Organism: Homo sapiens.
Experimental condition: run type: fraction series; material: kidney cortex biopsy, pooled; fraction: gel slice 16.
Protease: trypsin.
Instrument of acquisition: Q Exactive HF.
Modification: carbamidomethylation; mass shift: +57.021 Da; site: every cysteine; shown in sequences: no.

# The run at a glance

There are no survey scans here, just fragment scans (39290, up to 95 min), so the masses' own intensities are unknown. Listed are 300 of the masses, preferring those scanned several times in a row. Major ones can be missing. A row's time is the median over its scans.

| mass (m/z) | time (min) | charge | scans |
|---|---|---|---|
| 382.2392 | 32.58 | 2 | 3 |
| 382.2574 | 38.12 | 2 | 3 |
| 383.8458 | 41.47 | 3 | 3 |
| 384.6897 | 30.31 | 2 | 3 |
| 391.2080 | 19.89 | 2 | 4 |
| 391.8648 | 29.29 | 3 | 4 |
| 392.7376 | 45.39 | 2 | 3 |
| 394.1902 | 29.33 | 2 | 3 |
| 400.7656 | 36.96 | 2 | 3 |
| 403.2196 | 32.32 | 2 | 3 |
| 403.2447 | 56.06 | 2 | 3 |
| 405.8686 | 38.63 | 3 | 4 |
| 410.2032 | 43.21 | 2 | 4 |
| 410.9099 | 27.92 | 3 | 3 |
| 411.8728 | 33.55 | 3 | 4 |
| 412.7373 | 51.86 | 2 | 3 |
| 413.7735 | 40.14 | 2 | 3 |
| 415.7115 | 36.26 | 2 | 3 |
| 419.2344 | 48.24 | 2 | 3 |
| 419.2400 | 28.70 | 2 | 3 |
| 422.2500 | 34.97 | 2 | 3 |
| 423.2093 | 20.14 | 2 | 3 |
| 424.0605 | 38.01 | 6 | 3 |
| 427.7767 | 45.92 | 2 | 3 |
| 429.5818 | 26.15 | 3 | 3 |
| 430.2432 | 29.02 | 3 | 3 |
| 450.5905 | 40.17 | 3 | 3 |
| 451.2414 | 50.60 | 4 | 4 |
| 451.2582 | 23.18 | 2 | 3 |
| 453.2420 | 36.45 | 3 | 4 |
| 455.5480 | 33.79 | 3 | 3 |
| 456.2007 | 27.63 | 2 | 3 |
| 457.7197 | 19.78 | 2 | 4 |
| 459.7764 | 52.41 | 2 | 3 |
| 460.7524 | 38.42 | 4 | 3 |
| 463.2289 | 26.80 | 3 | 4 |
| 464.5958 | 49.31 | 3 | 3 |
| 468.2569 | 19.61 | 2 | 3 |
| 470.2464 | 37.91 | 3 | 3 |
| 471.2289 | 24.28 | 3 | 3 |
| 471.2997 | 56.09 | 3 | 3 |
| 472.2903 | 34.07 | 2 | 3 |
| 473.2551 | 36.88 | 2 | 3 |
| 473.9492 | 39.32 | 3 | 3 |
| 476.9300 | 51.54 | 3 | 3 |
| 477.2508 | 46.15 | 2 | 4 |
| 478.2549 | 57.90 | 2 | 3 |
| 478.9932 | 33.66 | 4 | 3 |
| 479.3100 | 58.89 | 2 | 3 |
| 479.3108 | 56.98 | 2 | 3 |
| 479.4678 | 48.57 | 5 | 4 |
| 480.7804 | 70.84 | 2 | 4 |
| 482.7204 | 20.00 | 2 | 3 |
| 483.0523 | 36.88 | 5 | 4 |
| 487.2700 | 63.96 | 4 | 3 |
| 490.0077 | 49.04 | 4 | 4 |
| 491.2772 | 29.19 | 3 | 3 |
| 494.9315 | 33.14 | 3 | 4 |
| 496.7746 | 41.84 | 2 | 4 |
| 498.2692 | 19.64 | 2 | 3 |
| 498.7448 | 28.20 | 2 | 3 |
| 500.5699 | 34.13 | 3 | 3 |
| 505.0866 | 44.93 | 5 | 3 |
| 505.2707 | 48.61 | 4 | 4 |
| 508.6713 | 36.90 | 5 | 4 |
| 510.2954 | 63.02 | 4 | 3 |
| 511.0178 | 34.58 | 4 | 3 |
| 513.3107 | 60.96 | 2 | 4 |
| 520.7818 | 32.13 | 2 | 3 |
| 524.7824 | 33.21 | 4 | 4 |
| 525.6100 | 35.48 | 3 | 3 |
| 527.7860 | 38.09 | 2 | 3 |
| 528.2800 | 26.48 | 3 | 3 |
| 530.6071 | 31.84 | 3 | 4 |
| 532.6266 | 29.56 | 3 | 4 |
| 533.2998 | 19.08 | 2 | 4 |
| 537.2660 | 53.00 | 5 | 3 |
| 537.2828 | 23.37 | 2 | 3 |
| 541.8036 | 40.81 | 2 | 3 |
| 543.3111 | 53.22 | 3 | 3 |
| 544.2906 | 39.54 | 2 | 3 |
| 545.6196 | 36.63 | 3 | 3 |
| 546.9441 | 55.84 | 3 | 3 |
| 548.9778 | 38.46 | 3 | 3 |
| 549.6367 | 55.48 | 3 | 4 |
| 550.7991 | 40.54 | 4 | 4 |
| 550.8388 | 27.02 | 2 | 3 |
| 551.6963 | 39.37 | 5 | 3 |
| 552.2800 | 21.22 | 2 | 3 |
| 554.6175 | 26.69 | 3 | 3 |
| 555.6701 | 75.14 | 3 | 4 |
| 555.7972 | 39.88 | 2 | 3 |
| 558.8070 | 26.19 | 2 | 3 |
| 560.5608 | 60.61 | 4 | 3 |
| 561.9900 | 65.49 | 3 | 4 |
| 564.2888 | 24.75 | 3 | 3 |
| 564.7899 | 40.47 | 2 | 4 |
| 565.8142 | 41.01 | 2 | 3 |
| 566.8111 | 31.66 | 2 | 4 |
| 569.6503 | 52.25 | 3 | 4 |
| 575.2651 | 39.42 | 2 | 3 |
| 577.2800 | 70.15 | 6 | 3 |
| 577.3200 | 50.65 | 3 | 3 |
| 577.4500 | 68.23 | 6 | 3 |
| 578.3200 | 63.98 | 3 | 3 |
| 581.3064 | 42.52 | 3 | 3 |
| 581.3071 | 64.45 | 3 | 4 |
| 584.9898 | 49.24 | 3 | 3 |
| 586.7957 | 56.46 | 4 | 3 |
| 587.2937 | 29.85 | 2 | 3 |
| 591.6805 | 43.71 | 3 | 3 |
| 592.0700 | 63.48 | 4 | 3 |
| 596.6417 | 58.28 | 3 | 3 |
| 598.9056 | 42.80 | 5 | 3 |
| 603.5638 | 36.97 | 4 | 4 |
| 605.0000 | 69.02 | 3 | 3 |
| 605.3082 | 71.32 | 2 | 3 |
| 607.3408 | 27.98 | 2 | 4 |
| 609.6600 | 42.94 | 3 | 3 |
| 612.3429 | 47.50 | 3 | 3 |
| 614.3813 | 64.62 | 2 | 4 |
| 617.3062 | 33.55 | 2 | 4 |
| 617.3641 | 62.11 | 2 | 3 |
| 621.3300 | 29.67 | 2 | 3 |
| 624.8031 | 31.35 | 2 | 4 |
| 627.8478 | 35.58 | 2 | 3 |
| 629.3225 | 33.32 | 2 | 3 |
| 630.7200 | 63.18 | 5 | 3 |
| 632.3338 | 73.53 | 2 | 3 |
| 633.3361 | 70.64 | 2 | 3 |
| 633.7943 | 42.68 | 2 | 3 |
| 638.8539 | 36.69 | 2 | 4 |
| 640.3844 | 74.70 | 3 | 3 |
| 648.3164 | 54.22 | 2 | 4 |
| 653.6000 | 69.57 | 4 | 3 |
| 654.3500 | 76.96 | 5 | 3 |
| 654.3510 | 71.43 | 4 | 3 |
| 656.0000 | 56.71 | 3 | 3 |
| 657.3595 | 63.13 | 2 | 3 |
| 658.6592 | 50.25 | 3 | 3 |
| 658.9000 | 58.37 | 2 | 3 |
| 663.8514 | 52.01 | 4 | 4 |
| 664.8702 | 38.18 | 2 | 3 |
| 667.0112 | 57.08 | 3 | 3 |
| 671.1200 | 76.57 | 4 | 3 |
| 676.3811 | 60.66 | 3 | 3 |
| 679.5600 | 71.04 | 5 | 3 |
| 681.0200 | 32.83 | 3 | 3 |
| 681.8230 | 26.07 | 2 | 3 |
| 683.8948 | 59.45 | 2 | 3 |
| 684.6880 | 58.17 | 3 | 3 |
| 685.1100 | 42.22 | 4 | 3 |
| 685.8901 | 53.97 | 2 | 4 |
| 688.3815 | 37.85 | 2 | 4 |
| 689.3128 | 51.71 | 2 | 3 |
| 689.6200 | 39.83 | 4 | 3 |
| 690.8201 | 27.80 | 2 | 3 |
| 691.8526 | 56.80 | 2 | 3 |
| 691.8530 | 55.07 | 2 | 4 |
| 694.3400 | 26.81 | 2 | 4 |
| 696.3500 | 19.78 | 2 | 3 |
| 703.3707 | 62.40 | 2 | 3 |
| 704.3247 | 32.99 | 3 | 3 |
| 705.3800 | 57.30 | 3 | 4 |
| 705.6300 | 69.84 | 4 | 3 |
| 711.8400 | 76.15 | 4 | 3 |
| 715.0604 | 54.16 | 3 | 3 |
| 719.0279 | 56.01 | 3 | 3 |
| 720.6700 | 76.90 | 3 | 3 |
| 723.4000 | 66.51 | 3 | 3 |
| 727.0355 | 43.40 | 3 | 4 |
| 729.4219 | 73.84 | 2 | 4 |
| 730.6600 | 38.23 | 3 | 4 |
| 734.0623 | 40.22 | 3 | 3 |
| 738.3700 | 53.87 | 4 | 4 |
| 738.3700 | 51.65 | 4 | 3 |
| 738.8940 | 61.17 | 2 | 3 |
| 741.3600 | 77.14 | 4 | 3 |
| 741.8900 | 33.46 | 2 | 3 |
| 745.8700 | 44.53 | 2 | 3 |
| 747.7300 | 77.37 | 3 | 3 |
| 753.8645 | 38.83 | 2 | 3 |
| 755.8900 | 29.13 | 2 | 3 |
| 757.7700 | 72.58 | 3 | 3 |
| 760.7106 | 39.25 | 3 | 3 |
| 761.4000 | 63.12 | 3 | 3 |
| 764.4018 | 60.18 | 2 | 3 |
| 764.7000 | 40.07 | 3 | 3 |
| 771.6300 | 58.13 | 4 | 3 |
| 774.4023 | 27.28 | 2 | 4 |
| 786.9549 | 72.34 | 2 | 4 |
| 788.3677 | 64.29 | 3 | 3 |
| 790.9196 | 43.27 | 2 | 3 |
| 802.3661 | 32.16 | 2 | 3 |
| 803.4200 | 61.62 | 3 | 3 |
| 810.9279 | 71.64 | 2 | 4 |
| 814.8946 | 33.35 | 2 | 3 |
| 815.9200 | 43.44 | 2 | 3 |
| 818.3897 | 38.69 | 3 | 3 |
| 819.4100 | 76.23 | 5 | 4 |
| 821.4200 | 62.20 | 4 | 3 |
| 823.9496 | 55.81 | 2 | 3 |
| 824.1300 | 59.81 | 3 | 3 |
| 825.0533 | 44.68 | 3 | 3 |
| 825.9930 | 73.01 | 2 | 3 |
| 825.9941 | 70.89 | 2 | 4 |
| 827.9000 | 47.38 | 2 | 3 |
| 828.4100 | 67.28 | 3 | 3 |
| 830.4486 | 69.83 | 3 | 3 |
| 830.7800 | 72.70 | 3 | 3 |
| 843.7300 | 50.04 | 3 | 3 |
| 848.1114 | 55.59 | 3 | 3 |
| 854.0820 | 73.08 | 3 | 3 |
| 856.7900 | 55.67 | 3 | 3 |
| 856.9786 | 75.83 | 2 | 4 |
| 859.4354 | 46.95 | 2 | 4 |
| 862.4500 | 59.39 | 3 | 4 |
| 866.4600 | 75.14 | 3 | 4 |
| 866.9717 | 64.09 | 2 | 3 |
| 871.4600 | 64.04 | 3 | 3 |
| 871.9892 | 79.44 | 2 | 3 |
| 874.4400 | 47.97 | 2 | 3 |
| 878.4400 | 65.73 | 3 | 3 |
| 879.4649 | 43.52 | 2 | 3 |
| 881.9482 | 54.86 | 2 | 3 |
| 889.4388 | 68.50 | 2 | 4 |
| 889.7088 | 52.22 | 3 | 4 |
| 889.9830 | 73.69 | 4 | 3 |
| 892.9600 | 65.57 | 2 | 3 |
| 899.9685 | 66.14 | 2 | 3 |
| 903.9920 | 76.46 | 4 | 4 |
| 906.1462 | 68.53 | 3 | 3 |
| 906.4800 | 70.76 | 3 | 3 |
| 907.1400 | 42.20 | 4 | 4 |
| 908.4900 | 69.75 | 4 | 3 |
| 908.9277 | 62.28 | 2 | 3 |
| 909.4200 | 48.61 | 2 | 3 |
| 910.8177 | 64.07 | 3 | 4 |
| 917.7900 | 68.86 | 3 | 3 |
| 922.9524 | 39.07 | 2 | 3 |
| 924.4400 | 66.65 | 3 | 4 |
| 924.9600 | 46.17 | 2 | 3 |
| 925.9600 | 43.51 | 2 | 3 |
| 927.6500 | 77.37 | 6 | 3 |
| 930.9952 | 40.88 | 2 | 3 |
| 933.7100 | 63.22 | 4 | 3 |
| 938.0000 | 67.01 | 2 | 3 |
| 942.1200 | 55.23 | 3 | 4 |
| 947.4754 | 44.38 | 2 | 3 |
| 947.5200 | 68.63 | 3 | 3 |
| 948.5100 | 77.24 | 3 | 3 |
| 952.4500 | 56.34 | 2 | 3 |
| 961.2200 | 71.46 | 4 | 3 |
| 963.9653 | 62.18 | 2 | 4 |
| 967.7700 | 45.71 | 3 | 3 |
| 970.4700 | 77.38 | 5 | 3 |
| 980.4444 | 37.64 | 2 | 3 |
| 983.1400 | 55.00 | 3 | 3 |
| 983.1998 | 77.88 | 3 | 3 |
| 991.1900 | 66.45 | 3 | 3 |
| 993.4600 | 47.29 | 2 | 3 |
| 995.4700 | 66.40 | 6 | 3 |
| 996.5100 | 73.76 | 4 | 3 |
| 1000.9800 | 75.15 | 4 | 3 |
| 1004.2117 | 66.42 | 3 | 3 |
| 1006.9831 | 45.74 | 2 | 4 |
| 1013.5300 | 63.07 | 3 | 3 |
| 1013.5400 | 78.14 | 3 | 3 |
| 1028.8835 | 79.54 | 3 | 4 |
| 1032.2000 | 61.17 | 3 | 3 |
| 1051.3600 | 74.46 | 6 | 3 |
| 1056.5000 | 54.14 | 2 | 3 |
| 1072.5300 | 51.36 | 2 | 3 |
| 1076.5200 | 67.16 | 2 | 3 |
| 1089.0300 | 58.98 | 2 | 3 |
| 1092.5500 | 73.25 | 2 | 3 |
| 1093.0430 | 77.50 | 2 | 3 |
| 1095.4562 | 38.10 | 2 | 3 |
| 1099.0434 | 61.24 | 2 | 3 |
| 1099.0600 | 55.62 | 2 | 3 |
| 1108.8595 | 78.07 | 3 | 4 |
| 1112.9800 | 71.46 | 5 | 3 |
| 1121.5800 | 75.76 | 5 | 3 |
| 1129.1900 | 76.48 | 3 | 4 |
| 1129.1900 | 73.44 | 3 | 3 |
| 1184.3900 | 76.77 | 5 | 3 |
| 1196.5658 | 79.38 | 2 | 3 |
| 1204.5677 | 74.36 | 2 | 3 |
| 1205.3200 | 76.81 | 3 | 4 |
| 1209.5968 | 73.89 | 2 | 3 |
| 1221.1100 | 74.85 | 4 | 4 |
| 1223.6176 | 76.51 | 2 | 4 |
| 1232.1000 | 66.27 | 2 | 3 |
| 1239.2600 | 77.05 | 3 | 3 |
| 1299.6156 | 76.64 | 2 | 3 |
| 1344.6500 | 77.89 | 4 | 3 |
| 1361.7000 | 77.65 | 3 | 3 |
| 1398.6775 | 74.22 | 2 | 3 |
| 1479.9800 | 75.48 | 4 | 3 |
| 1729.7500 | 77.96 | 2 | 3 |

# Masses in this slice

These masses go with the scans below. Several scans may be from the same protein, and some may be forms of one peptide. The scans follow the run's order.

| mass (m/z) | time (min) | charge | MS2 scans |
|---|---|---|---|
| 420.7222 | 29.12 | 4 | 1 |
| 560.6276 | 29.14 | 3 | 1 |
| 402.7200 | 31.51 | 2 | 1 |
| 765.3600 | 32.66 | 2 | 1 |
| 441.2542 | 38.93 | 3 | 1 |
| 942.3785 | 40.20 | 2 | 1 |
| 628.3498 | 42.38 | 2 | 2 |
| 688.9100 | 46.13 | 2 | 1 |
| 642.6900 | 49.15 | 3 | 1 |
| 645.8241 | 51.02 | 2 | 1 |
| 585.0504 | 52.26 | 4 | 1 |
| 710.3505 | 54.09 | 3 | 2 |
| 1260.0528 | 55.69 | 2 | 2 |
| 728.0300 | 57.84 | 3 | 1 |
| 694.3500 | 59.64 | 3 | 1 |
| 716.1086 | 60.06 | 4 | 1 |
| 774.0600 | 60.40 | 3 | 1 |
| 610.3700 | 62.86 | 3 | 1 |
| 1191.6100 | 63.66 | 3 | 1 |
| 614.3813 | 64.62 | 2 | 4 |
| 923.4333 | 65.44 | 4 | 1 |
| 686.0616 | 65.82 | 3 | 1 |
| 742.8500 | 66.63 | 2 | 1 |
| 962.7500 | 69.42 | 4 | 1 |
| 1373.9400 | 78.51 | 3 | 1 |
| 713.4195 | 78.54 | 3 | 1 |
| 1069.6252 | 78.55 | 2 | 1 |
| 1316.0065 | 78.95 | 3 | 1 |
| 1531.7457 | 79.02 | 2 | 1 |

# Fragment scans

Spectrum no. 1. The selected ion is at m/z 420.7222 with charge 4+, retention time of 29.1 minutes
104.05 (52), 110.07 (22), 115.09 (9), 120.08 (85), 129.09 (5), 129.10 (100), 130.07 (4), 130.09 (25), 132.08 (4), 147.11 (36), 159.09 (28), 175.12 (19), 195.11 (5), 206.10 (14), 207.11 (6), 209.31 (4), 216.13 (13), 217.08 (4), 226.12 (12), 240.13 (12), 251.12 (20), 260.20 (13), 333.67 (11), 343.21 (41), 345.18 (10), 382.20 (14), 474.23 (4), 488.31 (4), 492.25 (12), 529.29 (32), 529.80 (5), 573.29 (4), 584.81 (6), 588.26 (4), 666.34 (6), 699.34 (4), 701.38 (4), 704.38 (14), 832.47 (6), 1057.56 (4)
Interpreted peaks:
ion	m/z
y1-H2O	129.10
imm F	120.08
imm M	104.05
y1	147.11
y9++	529.29
y1-NH3	130.09
a2	251.12
y6	704.38
y2	260.20
internal SK	216.13
internal FSKE	492.25
internal PQ	226.12
internal SKE	345.18
y7	832.47
y10-H2O++	584.81
b12+++	474.23
internal SE	217.08
y12++	701.38
y4	488.31
Suggested sequence: MFSKEPQKSEEVLK 99%

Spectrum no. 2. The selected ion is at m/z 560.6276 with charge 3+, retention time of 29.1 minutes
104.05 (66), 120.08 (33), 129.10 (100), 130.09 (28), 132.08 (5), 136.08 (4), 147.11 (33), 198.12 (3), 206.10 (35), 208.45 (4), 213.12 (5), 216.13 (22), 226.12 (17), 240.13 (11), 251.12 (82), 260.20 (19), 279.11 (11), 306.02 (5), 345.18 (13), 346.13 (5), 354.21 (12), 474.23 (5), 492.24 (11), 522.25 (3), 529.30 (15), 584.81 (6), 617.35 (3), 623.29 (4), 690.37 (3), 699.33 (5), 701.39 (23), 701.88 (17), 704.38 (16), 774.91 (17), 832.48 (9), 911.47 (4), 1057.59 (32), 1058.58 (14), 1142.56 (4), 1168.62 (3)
Same neutral mass as scan 1, at another charge and at about the same time. Shared peaks include that scan's y1, y2, y6, y7, y9++ and y12++.
Interpreted peaks:
ion	m/z
y1-H2O	129.10
a2	251.12
imm M	104.05
imm F	120.08
y1	147.11
y9	1057.59
y1-NH3	130.09
y12++	701.39
internal SK	216.13
y2	260.20
y13++	774.91
internal PQ	226.12
y6	704.38
y9++	529.30
internal SKE	345.18
internal PQK	354.21
internal FSKE	492.24
b2	279.11
y7	832.48
y10-H2O++	584.81
internal SEE	346.13
b5	623.29
y5	617.35
internal PQ-CO	198.12
y10-H2O	1168.62
Suggested sequence: MFSKEPQKSEEVLK 99%

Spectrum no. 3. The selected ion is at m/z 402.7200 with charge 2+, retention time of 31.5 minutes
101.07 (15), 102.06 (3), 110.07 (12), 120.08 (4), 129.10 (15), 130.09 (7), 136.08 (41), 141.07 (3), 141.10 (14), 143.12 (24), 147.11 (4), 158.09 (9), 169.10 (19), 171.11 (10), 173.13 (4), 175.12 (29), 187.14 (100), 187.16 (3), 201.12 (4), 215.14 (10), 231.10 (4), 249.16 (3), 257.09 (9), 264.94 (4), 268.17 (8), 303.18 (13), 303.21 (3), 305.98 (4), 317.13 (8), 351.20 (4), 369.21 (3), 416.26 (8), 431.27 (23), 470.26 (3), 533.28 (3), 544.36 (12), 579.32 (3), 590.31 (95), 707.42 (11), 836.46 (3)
Interpreted peaks:
ion	m/z
a2	187.14
y5	590.31
y1	175.12
internal LG-CO	143.12
imm Q	101.07
internal LG	171.11
b2	215.14
y1-NH3	158.09
internal GMQ	317.13
y4	533.28
Suggested sequence: TLGMQVR 80%

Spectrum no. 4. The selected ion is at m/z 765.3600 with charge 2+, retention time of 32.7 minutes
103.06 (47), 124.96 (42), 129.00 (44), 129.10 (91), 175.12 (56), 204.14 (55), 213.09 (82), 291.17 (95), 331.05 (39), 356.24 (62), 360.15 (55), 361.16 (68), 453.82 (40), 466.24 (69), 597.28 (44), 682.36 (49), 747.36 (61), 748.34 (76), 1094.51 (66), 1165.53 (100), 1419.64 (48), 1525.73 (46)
Interpreted peaks: none made
Suggested sequence: no peptide assigned

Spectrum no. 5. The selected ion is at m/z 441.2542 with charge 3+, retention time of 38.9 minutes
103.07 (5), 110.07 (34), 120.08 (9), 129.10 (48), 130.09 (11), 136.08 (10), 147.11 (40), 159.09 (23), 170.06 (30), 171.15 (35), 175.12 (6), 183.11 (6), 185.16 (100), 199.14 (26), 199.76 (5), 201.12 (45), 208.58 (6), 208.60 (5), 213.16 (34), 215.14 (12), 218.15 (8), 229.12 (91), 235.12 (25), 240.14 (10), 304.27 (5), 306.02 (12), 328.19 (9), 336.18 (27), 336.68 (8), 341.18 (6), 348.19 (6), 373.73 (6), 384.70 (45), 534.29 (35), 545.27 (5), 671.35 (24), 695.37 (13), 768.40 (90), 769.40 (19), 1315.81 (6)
Interpreted peaks:
ion	m/z
a2	185.16
internal VE	229.12
y7	768.40
y1-H2O	129.10
y7++	384.70
internal VE-CO	201.12
y1	147.11
internal VV-CO	171.15
y5	534.29
imm H	110.07
b2	213.16
y6++	336.18
internal VV	199.14
internal PH	235.12
y6	671.35
y1-NH3	130.09
internal VVE	328.19
y3	348.19
Suggested sequence: IVVELPHSVNSK 99%

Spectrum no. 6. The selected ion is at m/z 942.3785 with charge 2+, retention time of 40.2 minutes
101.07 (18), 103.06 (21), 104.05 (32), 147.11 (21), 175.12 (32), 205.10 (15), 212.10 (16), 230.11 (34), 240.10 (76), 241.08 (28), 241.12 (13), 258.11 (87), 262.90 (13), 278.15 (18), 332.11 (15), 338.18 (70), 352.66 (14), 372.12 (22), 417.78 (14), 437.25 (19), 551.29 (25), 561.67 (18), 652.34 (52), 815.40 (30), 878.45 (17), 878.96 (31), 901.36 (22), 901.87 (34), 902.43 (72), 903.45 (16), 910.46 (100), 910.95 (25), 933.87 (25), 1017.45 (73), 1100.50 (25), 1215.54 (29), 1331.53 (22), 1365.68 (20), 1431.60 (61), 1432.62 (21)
Interpreted peaks:
ion	m/z
b2	258.11
b2-H2O	240.10
y8	1017.45
y7	902.43
y2	338.18
y12-CH4SO	1431.60
y5	652.34
a2	230.11
y1	175.12
imm M	104.05
y6	815.40
b2-NH3	241.08
y4	551.29
y9-CH4SO	1100.50
precursor-NH3++	933.87
b3-NH3	372.12
y3	437.25
a1	101.07
Suggested sequence: QEMTDDM[+15.9949]DSYTNVYR 95%

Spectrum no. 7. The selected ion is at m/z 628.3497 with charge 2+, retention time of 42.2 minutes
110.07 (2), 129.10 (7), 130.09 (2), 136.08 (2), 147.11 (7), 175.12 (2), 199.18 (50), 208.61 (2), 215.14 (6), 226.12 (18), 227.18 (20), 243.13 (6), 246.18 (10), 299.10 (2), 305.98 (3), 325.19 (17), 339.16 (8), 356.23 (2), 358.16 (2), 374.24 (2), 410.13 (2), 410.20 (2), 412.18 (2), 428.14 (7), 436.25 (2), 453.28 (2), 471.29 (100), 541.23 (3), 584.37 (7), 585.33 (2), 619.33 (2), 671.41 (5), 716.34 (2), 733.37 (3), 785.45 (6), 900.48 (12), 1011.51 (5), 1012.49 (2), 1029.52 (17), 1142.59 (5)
Interpreted peaks:
ion	m/z
y4	471.29
a2	199.18
b2	227.18
internal PQ	226.12
y9	1029.52
internal PQV	325.19
y8	900.48
y2	246.18
y5	584.37
y1	147.11
y1-H2O	129.10
y7	785.45
internal LE-CO	215.14
internal LE	243.13
y6	671.41
y9-H2O	1011.51
y10	1142.59
y3-H2O	356.23
y9-NH3	1012.49
y1-NH3	130.09
internal LED	358.16
y3	374.24
y4-H2O	453.28
precursor-H2O++	619.33
Suggested sequence: ILEDNSIPQVK 99%

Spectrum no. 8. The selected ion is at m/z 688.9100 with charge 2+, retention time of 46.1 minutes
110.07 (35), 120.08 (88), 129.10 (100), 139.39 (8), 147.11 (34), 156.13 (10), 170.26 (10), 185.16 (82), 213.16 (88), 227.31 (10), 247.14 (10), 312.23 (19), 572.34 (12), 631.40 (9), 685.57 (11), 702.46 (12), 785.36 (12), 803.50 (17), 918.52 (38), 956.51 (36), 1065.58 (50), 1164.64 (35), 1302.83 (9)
Interpreted peaks:
ion	m/z
y1-H2O	129.10
imm F	120.08
b2	213.16
a2	185.16
y9	1065.58
y8	918.52
y1	147.11
b3	312.23
y7	803.50
internal VF	247.14
Suggested sequence: LVVFDTSLQVKK 99%

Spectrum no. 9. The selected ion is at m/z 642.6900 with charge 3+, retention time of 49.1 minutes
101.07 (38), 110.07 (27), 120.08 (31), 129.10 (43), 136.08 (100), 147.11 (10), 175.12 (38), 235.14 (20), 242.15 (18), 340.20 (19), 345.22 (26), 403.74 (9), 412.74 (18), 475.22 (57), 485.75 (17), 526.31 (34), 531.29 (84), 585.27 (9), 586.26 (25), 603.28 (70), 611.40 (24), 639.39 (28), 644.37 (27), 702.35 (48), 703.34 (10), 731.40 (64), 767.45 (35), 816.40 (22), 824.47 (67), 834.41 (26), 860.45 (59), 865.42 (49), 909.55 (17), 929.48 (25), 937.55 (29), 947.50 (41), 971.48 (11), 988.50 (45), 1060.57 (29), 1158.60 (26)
Interpreted peaks:
ion	m/z
y5	531.29
b7	824.47
y7	731.40
y8	860.45
y9	988.50
y1	175.12
a1	101.07
b6	767.45
b4	526.31
b8	937.55
b5	639.39
y6	644.37
y3	345.22
y11	1158.60
a5	611.40
internal LQ	242.15
b7++	412.74
a8	909.55
y9-H2O++	485.75
y9-NH3	971.48
b7-H2O++	403.74
Suggested sequence: QRLQIQGLQESLGEGIR isolated at M+1 99%

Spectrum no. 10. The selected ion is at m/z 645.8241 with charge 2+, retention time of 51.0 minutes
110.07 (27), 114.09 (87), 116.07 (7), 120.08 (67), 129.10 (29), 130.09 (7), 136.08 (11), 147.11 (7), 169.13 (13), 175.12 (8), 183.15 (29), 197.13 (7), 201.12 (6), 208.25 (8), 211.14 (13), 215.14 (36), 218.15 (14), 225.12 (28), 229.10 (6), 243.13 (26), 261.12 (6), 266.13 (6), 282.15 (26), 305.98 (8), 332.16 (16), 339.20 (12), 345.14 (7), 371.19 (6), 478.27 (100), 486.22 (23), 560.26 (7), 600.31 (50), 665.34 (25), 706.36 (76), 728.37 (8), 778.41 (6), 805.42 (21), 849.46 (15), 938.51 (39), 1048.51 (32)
Interpreted peaks:
ion	m/z
y4	478.27
a1	114.09
y6	706.36
a2	215.14
y10	1048.51
y1-H2O	129.10
b2-H2O	225.12
b3-H2O	282.15
b2	243.13
b5	486.22
y7	805.42
internal PYA	332.16
y2	218.15
internal VP-CO	169.13
imm Y	136.08
internal VP	197.13
y1	147.11
y1-NH3	130.09
internal TGAD	345.14
internal PM	229.10
internal PY	261.12
b4	371.19
y2-NH3	201.12
Suggested sequence: [+42.0106]-VTGADVPMPYAK 85%

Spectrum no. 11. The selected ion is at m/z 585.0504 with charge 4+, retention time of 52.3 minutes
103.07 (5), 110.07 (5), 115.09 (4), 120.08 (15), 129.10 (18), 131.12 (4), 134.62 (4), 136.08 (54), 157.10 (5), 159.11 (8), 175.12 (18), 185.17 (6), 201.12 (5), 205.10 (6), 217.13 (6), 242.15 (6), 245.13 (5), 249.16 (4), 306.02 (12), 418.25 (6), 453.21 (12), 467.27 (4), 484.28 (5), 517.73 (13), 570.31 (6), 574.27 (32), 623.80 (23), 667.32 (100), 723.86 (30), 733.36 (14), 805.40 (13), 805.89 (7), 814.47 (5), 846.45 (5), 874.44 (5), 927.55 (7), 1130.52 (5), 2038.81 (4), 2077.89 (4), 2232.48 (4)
Interpreted peaks:
ion	m/z
y11++	667.32
imm Y	136.08
y9++	574.27
y12++	723.86
y10++	623.80
y1	175.12
b2-H2O++	120.08
y13++	805.40
y8++	517.73
y7++	453.21
y3	418.25
internal PF-CO	217.13
internal IS	201.12
b4	484.28
internal PF	245.13
y9-NH3	1130.52
b7-NH3	874.44
b4-NH3	467.27
Suggested sequence: QKNIPFYISVLEENEDSRR 99%

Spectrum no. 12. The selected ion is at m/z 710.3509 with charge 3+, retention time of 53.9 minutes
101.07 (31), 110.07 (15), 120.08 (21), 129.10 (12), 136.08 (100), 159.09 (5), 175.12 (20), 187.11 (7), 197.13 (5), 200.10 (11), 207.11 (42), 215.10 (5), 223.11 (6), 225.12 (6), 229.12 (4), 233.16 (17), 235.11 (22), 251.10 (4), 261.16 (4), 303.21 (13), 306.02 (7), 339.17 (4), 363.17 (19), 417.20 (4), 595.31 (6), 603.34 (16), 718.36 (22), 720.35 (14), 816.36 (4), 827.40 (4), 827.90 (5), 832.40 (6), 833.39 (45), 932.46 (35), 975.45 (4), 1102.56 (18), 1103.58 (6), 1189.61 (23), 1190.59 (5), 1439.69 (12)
Interpreted peaks:
ion	m/z
imm Y	136.08
y6	833.39
a2	207.11
y7	932.46
imm Q	101.07
y10	1189.61
y5	718.36
b2	235.11
y1	175.12
b3	363.17
y9	1102.56
y4	603.34
y12++	720.35
y2	303.21
y12	1439.69
internal AQ	200.10
internal VS	187.11
y10++	595.31
internal SY-CO	223.11
y14++ 13C	827.90
internal DV	215.10
imm W	159.09
y14++	827.40
internal SY	251.10
y6++	417.20
y6-NH3	816.36
internal LD	229.12
Suggested sequence: YAQLDVSYSGLVN[+0.9840]DNWKR 99%

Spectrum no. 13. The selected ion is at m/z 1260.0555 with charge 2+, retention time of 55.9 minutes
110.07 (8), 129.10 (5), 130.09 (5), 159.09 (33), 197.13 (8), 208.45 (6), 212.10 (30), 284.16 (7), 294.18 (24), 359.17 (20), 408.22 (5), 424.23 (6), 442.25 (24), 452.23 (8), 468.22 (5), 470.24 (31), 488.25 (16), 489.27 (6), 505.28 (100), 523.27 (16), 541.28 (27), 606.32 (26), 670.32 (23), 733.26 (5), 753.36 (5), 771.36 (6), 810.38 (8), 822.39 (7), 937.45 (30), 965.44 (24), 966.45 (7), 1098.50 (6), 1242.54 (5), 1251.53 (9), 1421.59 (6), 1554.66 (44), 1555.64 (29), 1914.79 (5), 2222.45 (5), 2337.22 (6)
Interpreted peaks:
ion	m/z
y4	505.28
y13	1554.66
imm W	159.09
b4	470.24
a9	937.45
internal PN	212.10
b5	541.28
y5	606.32
y2	294.18
a4	442.25
b9	965.44
b6	670.32
internal PNF	359.17
y4-NH3	488.25
b5-H2O	523.27
precursor-NH3++	1251.53
imm H	110.07
b4-H2O	452.23
b2	197.13
b8-H2O	810.38
y7	822.39
b3	284.16
b13	1421.59
y9	1098.50
b7	771.36
b7-H2O	753.36
y3	408.22
y1-NH3	130.09
y1-H2O	129.10
Suggested sequence: [+26.0157]-LGSWAETGHPDDEFESETPNFK 90%

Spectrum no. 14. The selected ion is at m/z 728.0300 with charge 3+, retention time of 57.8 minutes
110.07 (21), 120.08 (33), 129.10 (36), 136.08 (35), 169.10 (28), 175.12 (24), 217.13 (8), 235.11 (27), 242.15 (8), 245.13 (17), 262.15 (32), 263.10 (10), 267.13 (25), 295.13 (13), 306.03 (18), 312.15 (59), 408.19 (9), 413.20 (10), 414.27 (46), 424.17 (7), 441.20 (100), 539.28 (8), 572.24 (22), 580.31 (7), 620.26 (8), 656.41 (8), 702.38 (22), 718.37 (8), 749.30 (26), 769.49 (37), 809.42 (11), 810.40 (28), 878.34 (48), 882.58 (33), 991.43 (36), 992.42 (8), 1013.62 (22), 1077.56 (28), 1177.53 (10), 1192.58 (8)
Interpreted peaks:
ion	m/z
y7	878.34
y8	991.43
imm Y	136.08
imm F	120.08
y2	262.15
y6	749.30
y1	175.12
y2-NH3	245.13
y10	1177.53
internal PFY	408.19
y5	620.26
Suggested sequence: QKNIPFYISVLEENEDSR isolated at M+1 50%; QKN[+0.9840]IPFYISVLEENEDSR 35%
The 1 Da shift has two readings: isotope or deamidation.

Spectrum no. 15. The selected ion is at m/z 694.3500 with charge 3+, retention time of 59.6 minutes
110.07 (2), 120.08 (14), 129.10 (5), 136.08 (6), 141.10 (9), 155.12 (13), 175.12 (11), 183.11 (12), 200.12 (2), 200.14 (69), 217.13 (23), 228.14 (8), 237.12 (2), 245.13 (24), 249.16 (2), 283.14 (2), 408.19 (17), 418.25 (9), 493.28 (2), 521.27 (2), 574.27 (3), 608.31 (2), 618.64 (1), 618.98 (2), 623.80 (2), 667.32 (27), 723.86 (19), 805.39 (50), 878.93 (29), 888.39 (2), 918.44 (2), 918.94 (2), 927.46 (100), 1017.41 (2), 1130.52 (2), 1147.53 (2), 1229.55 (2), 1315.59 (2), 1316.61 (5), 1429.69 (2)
Relative to scan 11, the neutral mass is about 256.14 Da lighter. The peaks in common include that scan's y1, y3, y9++, y10++, y11++, y12++ and y13++. Moved by the same mass: scan 11's b4 to 228.14 (b2 here).
Interpreted peaks:
ion	m/z
y15++	927.46
a2	200.14
y13++	805.39
y14++	878.93
y11++	667.32
internal PF	245.13
internal PF-CO	217.13
y12++	723.86
internal PFY	408.19
imm F	120.08
y1	175.12
y3	418.25
b2	228.14
imm Y	136.08
y11-NH3	1316.61
y9++	574.27
y15-NH3++	918.94
internal IPFY	521.27
y10++	623.80
y12-NH3	1429.69
y9	1147.53
internal PFYIS	608.31
y15+++	618.64
Suggested sequence: NIPFYISVLEENEDSRR 99%

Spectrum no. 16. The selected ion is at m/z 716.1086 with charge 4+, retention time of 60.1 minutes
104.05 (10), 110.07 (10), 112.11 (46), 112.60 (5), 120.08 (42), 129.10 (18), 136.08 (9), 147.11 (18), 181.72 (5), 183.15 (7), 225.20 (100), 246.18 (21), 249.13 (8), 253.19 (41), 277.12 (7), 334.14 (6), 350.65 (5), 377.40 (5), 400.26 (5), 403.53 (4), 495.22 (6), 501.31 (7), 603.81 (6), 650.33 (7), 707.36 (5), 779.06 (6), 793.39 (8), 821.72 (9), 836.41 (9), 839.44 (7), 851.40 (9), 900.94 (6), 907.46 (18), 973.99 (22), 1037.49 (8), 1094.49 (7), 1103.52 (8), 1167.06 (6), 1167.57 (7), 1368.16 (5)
Interpreted peaks:
ion	m/z
a2	225.20
a1	112.11
imm F	120.08
b2	253.19
y16++	973.99
y2	246.18
y1-H2O	129.10
y1	147.11
imm H	110.07
internal FE-CO	249.13
y13++	839.44
internal FE	277.12
y21++	1167.06
internal EHEV	495.22
internal FEG	334.14
b14++	707.36
b3	400.26
Suggested sequence: [+26.0157]-LLFEGAGSNPGDKTLEDRFFEHEVK 35%

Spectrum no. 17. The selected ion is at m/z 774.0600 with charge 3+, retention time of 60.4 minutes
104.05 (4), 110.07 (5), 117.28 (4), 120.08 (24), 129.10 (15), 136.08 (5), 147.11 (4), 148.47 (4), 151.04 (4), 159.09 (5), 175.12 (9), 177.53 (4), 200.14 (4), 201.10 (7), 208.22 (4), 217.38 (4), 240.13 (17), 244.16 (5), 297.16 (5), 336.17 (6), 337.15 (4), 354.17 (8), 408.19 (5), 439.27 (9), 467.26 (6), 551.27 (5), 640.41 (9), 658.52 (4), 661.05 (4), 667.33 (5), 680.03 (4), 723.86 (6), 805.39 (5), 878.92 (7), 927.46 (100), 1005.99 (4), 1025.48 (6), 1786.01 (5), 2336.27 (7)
Against scan 11, this peptide measures about 17.01 Da lighter. Shared peaks include that scan's y1, y12++ and y13++. Shifted by that mass: that scan's b4 to 467.26.
Interpreted peaks:
ion	m/z
y15++	927.46
imm F	120.08
b2	240.13
y1	175.12
a4	439.27
b3	354.17
y14++	878.92
y12++	723.86
b3-H2O	336.17
b4	467.26
imm Y	136.08
y13++	805.39
internal PFY	408.19
b3-NH3	337.15
Suggested sequence: [-17.0265]-QKNIPFYISVLEENEDSRR 90%

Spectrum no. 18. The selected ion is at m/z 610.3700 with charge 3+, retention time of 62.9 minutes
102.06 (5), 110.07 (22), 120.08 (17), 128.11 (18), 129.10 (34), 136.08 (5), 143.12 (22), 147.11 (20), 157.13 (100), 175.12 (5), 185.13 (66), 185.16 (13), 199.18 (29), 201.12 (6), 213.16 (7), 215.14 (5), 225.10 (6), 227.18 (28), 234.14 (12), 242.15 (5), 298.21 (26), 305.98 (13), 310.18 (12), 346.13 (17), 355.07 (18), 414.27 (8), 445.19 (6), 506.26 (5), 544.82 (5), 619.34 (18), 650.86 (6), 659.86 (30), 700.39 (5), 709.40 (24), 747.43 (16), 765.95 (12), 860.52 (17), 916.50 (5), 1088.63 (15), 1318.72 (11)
Interpreted peaks:
ion	m/z
a2	157.13
b2	185.13
y1-H2O	129.10
y12++	659.86
internal LL-CO	199.18
internal LL	227.18
b3	298.21
y13++	709.40
y1	147.11
y6	619.34
internal TED	346.13
y8	860.52
y7	747.43
y10	1088.63
internal LV-CO	185.16
y6++	310.18
y14++	765.95
y2	234.14
y12	1318.72
internal LV	213.16
internal VT	201.12
internal VTED	445.19
y12-H2O++	650.86
y10++	544.82
y13-H2O++	700.39
imm E	102.06
y5	506.26
Suggested sequence: ALLLVTEDILKLNASSK isolated at M+1 99%

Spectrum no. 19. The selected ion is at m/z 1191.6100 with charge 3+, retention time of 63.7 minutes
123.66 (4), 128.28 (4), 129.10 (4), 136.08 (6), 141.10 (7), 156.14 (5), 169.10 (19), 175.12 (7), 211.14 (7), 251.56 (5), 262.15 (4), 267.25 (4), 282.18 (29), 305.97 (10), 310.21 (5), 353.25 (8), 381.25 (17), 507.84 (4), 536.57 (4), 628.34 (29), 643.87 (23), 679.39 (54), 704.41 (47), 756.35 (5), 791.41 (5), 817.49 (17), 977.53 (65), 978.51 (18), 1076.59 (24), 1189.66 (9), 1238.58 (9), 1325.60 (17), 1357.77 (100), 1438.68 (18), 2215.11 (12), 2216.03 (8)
Interpreted peaks:
ion	m/z
b3	282.18
y9	1076.59
y11++	643.87
b4	381.25
y10	1189.66
b24-H2O++	1238.58
a4	353.25
y1	175.12
y2	262.15
Suggested sequence: LAPVDAVVGESADFECHVTGTQPIKVSWAKDSR isolated at M+3 55%

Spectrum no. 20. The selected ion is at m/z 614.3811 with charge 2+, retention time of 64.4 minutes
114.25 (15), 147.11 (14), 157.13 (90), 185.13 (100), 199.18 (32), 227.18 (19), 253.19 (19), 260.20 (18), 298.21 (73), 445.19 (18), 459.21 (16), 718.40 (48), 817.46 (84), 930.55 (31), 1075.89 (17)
Interpreted peaks:
ion	m/z
b2	185.13
a2	157.13
y7	817.46
b3	298.21
y6	718.40
internal LL-CO	199.18
y8	930.55
internal LL	227.18
y2	260.20
internal VTED	445.19
internal TEDI	459.21
y1	147.11
Suggested sequence: ALLLVTEDILK 99%

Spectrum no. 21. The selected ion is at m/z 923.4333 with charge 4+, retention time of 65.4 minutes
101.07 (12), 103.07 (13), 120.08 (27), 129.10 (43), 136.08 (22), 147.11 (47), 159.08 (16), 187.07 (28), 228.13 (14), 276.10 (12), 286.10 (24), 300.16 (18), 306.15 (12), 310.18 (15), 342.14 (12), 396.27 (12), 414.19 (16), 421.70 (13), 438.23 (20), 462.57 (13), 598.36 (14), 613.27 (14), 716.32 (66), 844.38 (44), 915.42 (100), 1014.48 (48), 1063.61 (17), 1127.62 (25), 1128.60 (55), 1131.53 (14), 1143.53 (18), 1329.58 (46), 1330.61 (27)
Interpreted peaks:
ion	m/z
y8	915.42
y6	716.32
y9	1014.48
y1	147.11
y12	1329.58
y7	844.38
y1-H2O	129.10
b2	187.07
b23-NH3++	1330.61
imm F	120.08
imm Y	136.08
y4	438.23
y10	1143.53
b3	300.16
a2	159.08
b4	414.19
y2	310.18
internal IN	228.13
imm Q	101.07
Suggested sequence: DAINQGM[+15.9949]DEELERDEKVFLLGEEVAQYDGAYK 90%

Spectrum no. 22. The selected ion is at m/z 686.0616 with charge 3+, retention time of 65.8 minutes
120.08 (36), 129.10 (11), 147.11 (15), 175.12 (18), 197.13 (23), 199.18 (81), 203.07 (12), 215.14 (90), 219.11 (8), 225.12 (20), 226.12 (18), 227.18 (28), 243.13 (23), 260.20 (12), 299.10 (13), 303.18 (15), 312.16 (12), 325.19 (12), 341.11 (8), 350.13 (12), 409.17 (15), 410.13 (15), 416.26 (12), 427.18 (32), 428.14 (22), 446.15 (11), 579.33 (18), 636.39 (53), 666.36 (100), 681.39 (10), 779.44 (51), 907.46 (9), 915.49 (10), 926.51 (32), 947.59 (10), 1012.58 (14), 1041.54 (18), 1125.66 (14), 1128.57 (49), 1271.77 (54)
Compared with scan 7, this peptide measures about 800.48 Da heavier. Shared peaks include scan 7's b2 and y1. Moved by the same mass: scan 7's y4 to 1271.77 (y11 here).
Interpreted peaks:
ion	m/z
a2	199.18
y11	1271.77
y11++	636.39
imm F	120.08
b2	227.18
y1	147.11
internal PQV	325.19
y2	260.20
internal EDNS	446.15
y1-H2O	129.10
y16++	915.49
y8	947.59
Suggested sequence: ILEDNSIPQVKDIIFAIK 90%

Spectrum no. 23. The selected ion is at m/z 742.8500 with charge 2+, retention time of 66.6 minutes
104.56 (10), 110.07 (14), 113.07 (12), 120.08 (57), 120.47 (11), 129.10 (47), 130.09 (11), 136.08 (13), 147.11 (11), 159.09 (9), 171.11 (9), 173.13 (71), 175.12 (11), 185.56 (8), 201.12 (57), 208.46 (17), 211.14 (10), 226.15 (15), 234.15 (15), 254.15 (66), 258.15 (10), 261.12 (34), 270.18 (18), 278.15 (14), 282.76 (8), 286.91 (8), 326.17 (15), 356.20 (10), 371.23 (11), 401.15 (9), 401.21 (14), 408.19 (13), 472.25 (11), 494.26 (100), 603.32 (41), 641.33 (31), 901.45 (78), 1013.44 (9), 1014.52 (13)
Interpreted peaks:
ion	m/z
b2	254.15
imm F	120.08
y1-H2O	129.10
y5	603.32
y2-NH3	261.12
internal PLD	326.17
a2	226.15
b3	401.21
y2	278.15
imm Y	136.08
y1	147.11
b4	472.25
y1-NH3	130.09
y8	1013.44
Suggested sequence: [+26.0157]-INFACSYPLDMK 90%

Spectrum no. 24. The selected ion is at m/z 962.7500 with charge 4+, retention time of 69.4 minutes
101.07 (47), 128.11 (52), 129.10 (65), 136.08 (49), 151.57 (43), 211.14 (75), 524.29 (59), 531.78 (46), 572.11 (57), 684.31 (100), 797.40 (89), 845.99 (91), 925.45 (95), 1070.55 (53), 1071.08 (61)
Interpreted peaks:
ion	m/z
y5	684.31
y7	925.45
b16++	845.99
y6	797.40
internal IP	211.14
y4	524.29
imm Y	136.08
imm Q	101.07
Suggested sequence: LKELQGSAAVEKIPLIPSTPEEMSEMLQLCSYVR isolated at M+1 60%

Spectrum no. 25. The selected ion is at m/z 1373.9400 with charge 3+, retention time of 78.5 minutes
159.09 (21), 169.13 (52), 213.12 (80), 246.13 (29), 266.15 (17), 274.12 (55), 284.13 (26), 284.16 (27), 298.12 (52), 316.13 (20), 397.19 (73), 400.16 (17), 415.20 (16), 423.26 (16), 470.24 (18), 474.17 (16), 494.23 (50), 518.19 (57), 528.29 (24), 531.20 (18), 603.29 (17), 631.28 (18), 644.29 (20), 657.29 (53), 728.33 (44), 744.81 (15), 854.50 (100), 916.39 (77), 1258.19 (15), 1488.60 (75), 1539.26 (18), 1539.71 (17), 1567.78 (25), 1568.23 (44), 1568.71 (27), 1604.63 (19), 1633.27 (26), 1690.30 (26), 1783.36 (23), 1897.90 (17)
Interpreted peaks:
ion	m/z
y8	916.39
y13	1488.60
b4	518.19
b2	274.12
y5	657.29
y4	494.23
b6	728.33
a2	246.13
internal PVS	284.16
internal GPE	284.13
imm W	159.09
internal PAACML	644.29
internal PVSW	470.24
b5	631.28
internal PAACM	531.20
internal PVS-H2O	266.15
internal PAAC	400.16
internal PSCE	474.17
y13++	744.81
Suggested sequence: CIEDLPAACMLGPEGVPVSWVTMDPSCEVGMAYSMEK isolated at M+3 60%

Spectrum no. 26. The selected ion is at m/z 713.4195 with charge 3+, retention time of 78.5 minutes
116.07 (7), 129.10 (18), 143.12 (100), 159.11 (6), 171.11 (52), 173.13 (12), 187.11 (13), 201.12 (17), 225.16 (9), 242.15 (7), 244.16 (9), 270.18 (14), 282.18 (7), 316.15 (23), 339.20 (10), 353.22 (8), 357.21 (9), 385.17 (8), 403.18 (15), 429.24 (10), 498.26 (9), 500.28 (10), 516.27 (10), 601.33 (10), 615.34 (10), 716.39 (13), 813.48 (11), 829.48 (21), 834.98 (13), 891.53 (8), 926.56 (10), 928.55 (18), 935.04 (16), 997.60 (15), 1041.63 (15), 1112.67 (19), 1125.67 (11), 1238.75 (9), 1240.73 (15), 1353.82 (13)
Interpreted peaks:
ion	m/z
a2	143.12
b2	171.11
internal LSD	316.15
y8	829.48
y11	1112.67
y9	928.55
internal SL	201.12
y18++	935.04
y12	1240.73
y10	1041.63
internal SLSD	403.18
b3	270.18
internal VS	187.11
y13	1353.82
y16++	834.98
y7	716.39
internal SL-CO	173.13
y6	615.34
internal LSDI	429.24
b4-H2O	339.20
y2	244.16
b4	357.21
y17++	891.53
y4-H2O++	242.15
y1	116.07
internal VS-CO	159.11
Suggested sequence: GIVSLSDILQALVLTGGEKKP 99%

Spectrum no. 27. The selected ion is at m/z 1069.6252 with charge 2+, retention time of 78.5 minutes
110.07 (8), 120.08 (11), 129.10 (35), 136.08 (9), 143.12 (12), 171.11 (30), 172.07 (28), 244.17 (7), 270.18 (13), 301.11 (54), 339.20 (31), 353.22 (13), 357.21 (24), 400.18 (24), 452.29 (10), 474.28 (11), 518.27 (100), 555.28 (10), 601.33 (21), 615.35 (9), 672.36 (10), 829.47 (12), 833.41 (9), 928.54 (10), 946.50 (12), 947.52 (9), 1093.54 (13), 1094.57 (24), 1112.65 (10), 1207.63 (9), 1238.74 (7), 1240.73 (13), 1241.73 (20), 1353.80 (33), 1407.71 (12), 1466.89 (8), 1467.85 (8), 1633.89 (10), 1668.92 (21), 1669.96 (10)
Same neutral mass as scan 26, at another charge and at about the same time. The peaks in common include scan 26's b4, y2, y6, y8, y9, y11, y12 and y13.
Interpreted peaks:
ion	m/z
y13	1353.80
b4-H2O	339.20
b2	171.11
b4	357.21
y16	1668.92
b3	270.18
y12	1240.73
a2	143.12
y8	829.47
b5-H2O	452.29
y9	928.54
b7	672.36
y11	1112.65
y6	615.35
y14	1466.89
y2	244.17
Suggested sequence: GIVSLSDILQALVLTGGEKKP 99%

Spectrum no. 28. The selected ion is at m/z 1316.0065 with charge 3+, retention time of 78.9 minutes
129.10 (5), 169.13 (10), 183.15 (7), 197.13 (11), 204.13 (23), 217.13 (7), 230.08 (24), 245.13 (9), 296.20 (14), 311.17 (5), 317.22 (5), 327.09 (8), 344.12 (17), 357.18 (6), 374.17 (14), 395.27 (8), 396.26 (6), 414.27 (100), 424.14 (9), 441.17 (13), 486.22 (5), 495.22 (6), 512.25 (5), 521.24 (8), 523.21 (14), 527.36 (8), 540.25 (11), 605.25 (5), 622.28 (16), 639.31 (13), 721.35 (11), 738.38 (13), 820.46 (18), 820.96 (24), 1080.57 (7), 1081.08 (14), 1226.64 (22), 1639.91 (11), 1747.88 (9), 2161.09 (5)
Interpreted peaks:
ion	m/z
y4	414.27
b2	230.08
y15++ 13C	820.96
y2	204.13
y15++	820.46
b3	344.12
b6-NH3	622.28
internal ELM	374.17
b5-NH3	523.21
internal PVV	296.20
y19++ 13C	1081.08
b7	738.38
b6	639.31
b4	441.17
b5	540.25
b7-NH3	721.35
y15	1639.91
internal PV	197.13
internal PV-CO	169.13
b4-NH3	424.14
internal PF	245.13
internal PFEF	521.24
internal PVVV	395.27
b3-NH3	327.09
y5	527.36
internal PF-CO	217.13
y19++	1080.57
internal LEN	357.18
y4-H2O	396.26
y1-H2O	129.10
internal NPV	311.17
y3	317.22
internal LENE	486.22
a5	512.25
Suggested sequence: DNNPVVVLENELMYGVPFEFPPEAQSKDFLIPIGK 90%

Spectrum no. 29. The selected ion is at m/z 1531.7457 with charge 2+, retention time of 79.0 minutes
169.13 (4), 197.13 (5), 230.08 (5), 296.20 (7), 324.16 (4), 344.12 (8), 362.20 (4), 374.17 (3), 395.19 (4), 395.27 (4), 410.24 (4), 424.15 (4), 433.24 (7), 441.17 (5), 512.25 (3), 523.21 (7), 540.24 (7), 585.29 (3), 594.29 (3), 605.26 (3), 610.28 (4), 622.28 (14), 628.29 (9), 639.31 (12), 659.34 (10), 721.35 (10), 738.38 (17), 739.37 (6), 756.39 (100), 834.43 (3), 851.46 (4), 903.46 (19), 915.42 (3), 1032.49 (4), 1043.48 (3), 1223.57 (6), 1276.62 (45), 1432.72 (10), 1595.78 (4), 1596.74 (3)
Compared with scan 28, the neutral mass is about 883.52 Da lighter. Shared peaks include that scan's b2, b3, b4, b5, b6 and b7. Shifted by that mass: scan 28's y15 to 756.39 (y7 here).
Interpreted peaks:
ion	m/z
y7	756.39
y11	1276.62
y8	903.46
b7	738.38
b6-NH3	622.28
b6	639.31
y13	1432.72
y6	659.34
b7-NH3	721.35
b3	344.12
internal PVV	296.20
b5	540.24
b5-NH3	523.21
y4	433.24
y7-NH3	739.37
b2	230.08
internal PV	197.13
b4	441.17
internal PPEA	395.19
y14	1595.78
b8	851.46
internal PV-CO	169.13
internal PVVV	395.27
internal NPVV	410.24
internal PPE	324.16
b4-NH3	424.15
internal PPEAQS	610.28
y3	362.20
y9	1032.49
b8-NH3	834.43
a5	512.25
internal ELM	374.17
Suggested sequence: DNNPVVVLENELMYGVPFEFPPEAQSK 98%

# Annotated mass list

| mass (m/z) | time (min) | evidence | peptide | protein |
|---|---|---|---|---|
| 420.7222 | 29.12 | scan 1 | MFSKEPQKSEEVLK | GLYATL1 |
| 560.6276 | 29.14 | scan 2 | MFSKEPQKSEEVLK | GLYATL1 |
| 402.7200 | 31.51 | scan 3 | TLGMQVR (uncertain) | ABHD6, if the peptide is right |
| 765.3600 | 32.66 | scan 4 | unlabelled | - |
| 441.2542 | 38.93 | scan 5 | IVVELPHSVNSK | PTGR3 |
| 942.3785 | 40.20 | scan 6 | QEMTDDM[+15.9949]DSYTNVYR | GLYATL1 (or a close relative) |
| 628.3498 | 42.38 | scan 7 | ILEDNSIPQVK | PDHB |
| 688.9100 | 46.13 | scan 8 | LVVFDTSLQVKK | PRKAG1 |
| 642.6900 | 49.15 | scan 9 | QRLQIQGLQESLGEGIR isolated at M+1 | GLYATL1 |
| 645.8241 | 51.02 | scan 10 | [+42.0106]-VTGADVPMPYAK | PDHB |
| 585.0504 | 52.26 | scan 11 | QKNIPFYISVLEENEDSRR | GLYATL1 |
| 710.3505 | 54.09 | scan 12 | YAQLDVSYSGLVN[+0.9840]DNWKR | GLYATL1 |
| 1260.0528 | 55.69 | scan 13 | [+26.0157]-LGSWAETGHPDDEFESETPNFK | GLYATL1 |
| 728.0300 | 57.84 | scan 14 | QKNIPFYISVLEENEDSR isolated at M+1 (uncertain) | GLYATL1 |
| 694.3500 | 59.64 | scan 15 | NIPFYISVLEENEDSRR | GLYATL1 |
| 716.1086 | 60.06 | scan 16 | [+26.0157]-LLFEGAGSNPGDKTLEDRFFEHEVK (only a guess) | ATP6V0D1, if the peptide is right |
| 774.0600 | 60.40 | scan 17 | [-17.0265]-QKNIPFYISVLEENEDSRR | GLYATL1 |
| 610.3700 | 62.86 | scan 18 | ALLLVTEDILKLNASSK isolated at M+1 | GLYATL1 |
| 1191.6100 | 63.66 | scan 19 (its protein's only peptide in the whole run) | LAPVDAVVGESADFECHVTGTQPIKVSWAKDSR isolated at M+3 (uncertain) | TTN, if the peptide is right (rests on one peptide) |
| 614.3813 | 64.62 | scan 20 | ALLLVTEDILK | GLYATL1 |
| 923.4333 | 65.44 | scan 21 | DAINQGM[+15.9949]DEELERDEKVFLLGEEVAQYDGAYK | PDHB |
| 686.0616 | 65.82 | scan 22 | ILEDNSIPQVKDIIFAIK | PDHB |
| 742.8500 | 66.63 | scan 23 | [+26.0157]-INFACSYPLDMK | UMOD |
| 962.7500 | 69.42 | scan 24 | LKELQGSAAVEKIPLIPSTPEEMSEMLQLCSYVR isolated at M+1 (uncertain) | ABHD6, if the peptide is right |
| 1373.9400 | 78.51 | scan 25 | CIEDLPAACMLGPEGVPVSWVTMDPSCEVGMAYSMEK isolated at M+3 (uncertain) | GLYATL1, if the peptide is right |
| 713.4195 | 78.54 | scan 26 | GIVSLSDILQALVLTGGEKKP | PRKAG1 |
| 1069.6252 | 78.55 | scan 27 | GIVSLSDILQALVLTGGEKKP | PRKAG1 |
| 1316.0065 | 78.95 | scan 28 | DNNPVVVLENELMYGVPFEFPPEAQSKDFLIPIGK | PDHB |
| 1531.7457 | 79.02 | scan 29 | DNNPVVVLENELMYGVPFEFPPEAQSK | PDHB |

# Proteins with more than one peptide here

- Scans 1, 2, 6, 9, 11, 12, 13, 14, 15, 17, 18 and 20: 10 peptides of Glycine N-acyltransferase-like protein 1 (GLYATL1, Q969I3). These scans cover residues 62-90, 99-115, 130-146, 149-188 and 257-275 of its 302 residues. 1 of the peptides could also come from a close relative. Scan 25 may belong here too.
- Scans 7, 10, 21, 22, 28 and 29: 6 peptides of Pyruvate dehydrogenase E1 component subunit beta, mitochondrial (PDHB, P11177). These scans cover residues 37-68, 193-227 and 325-354 of its 359 residues.
- Scans 8, 26 and 27: 2 peptides of 5'-AMP-activated protein kinase subunit gamma-1 (PRKAG1, P54619). These scans cover residues 48-59 and 311-331 of its 331 residues.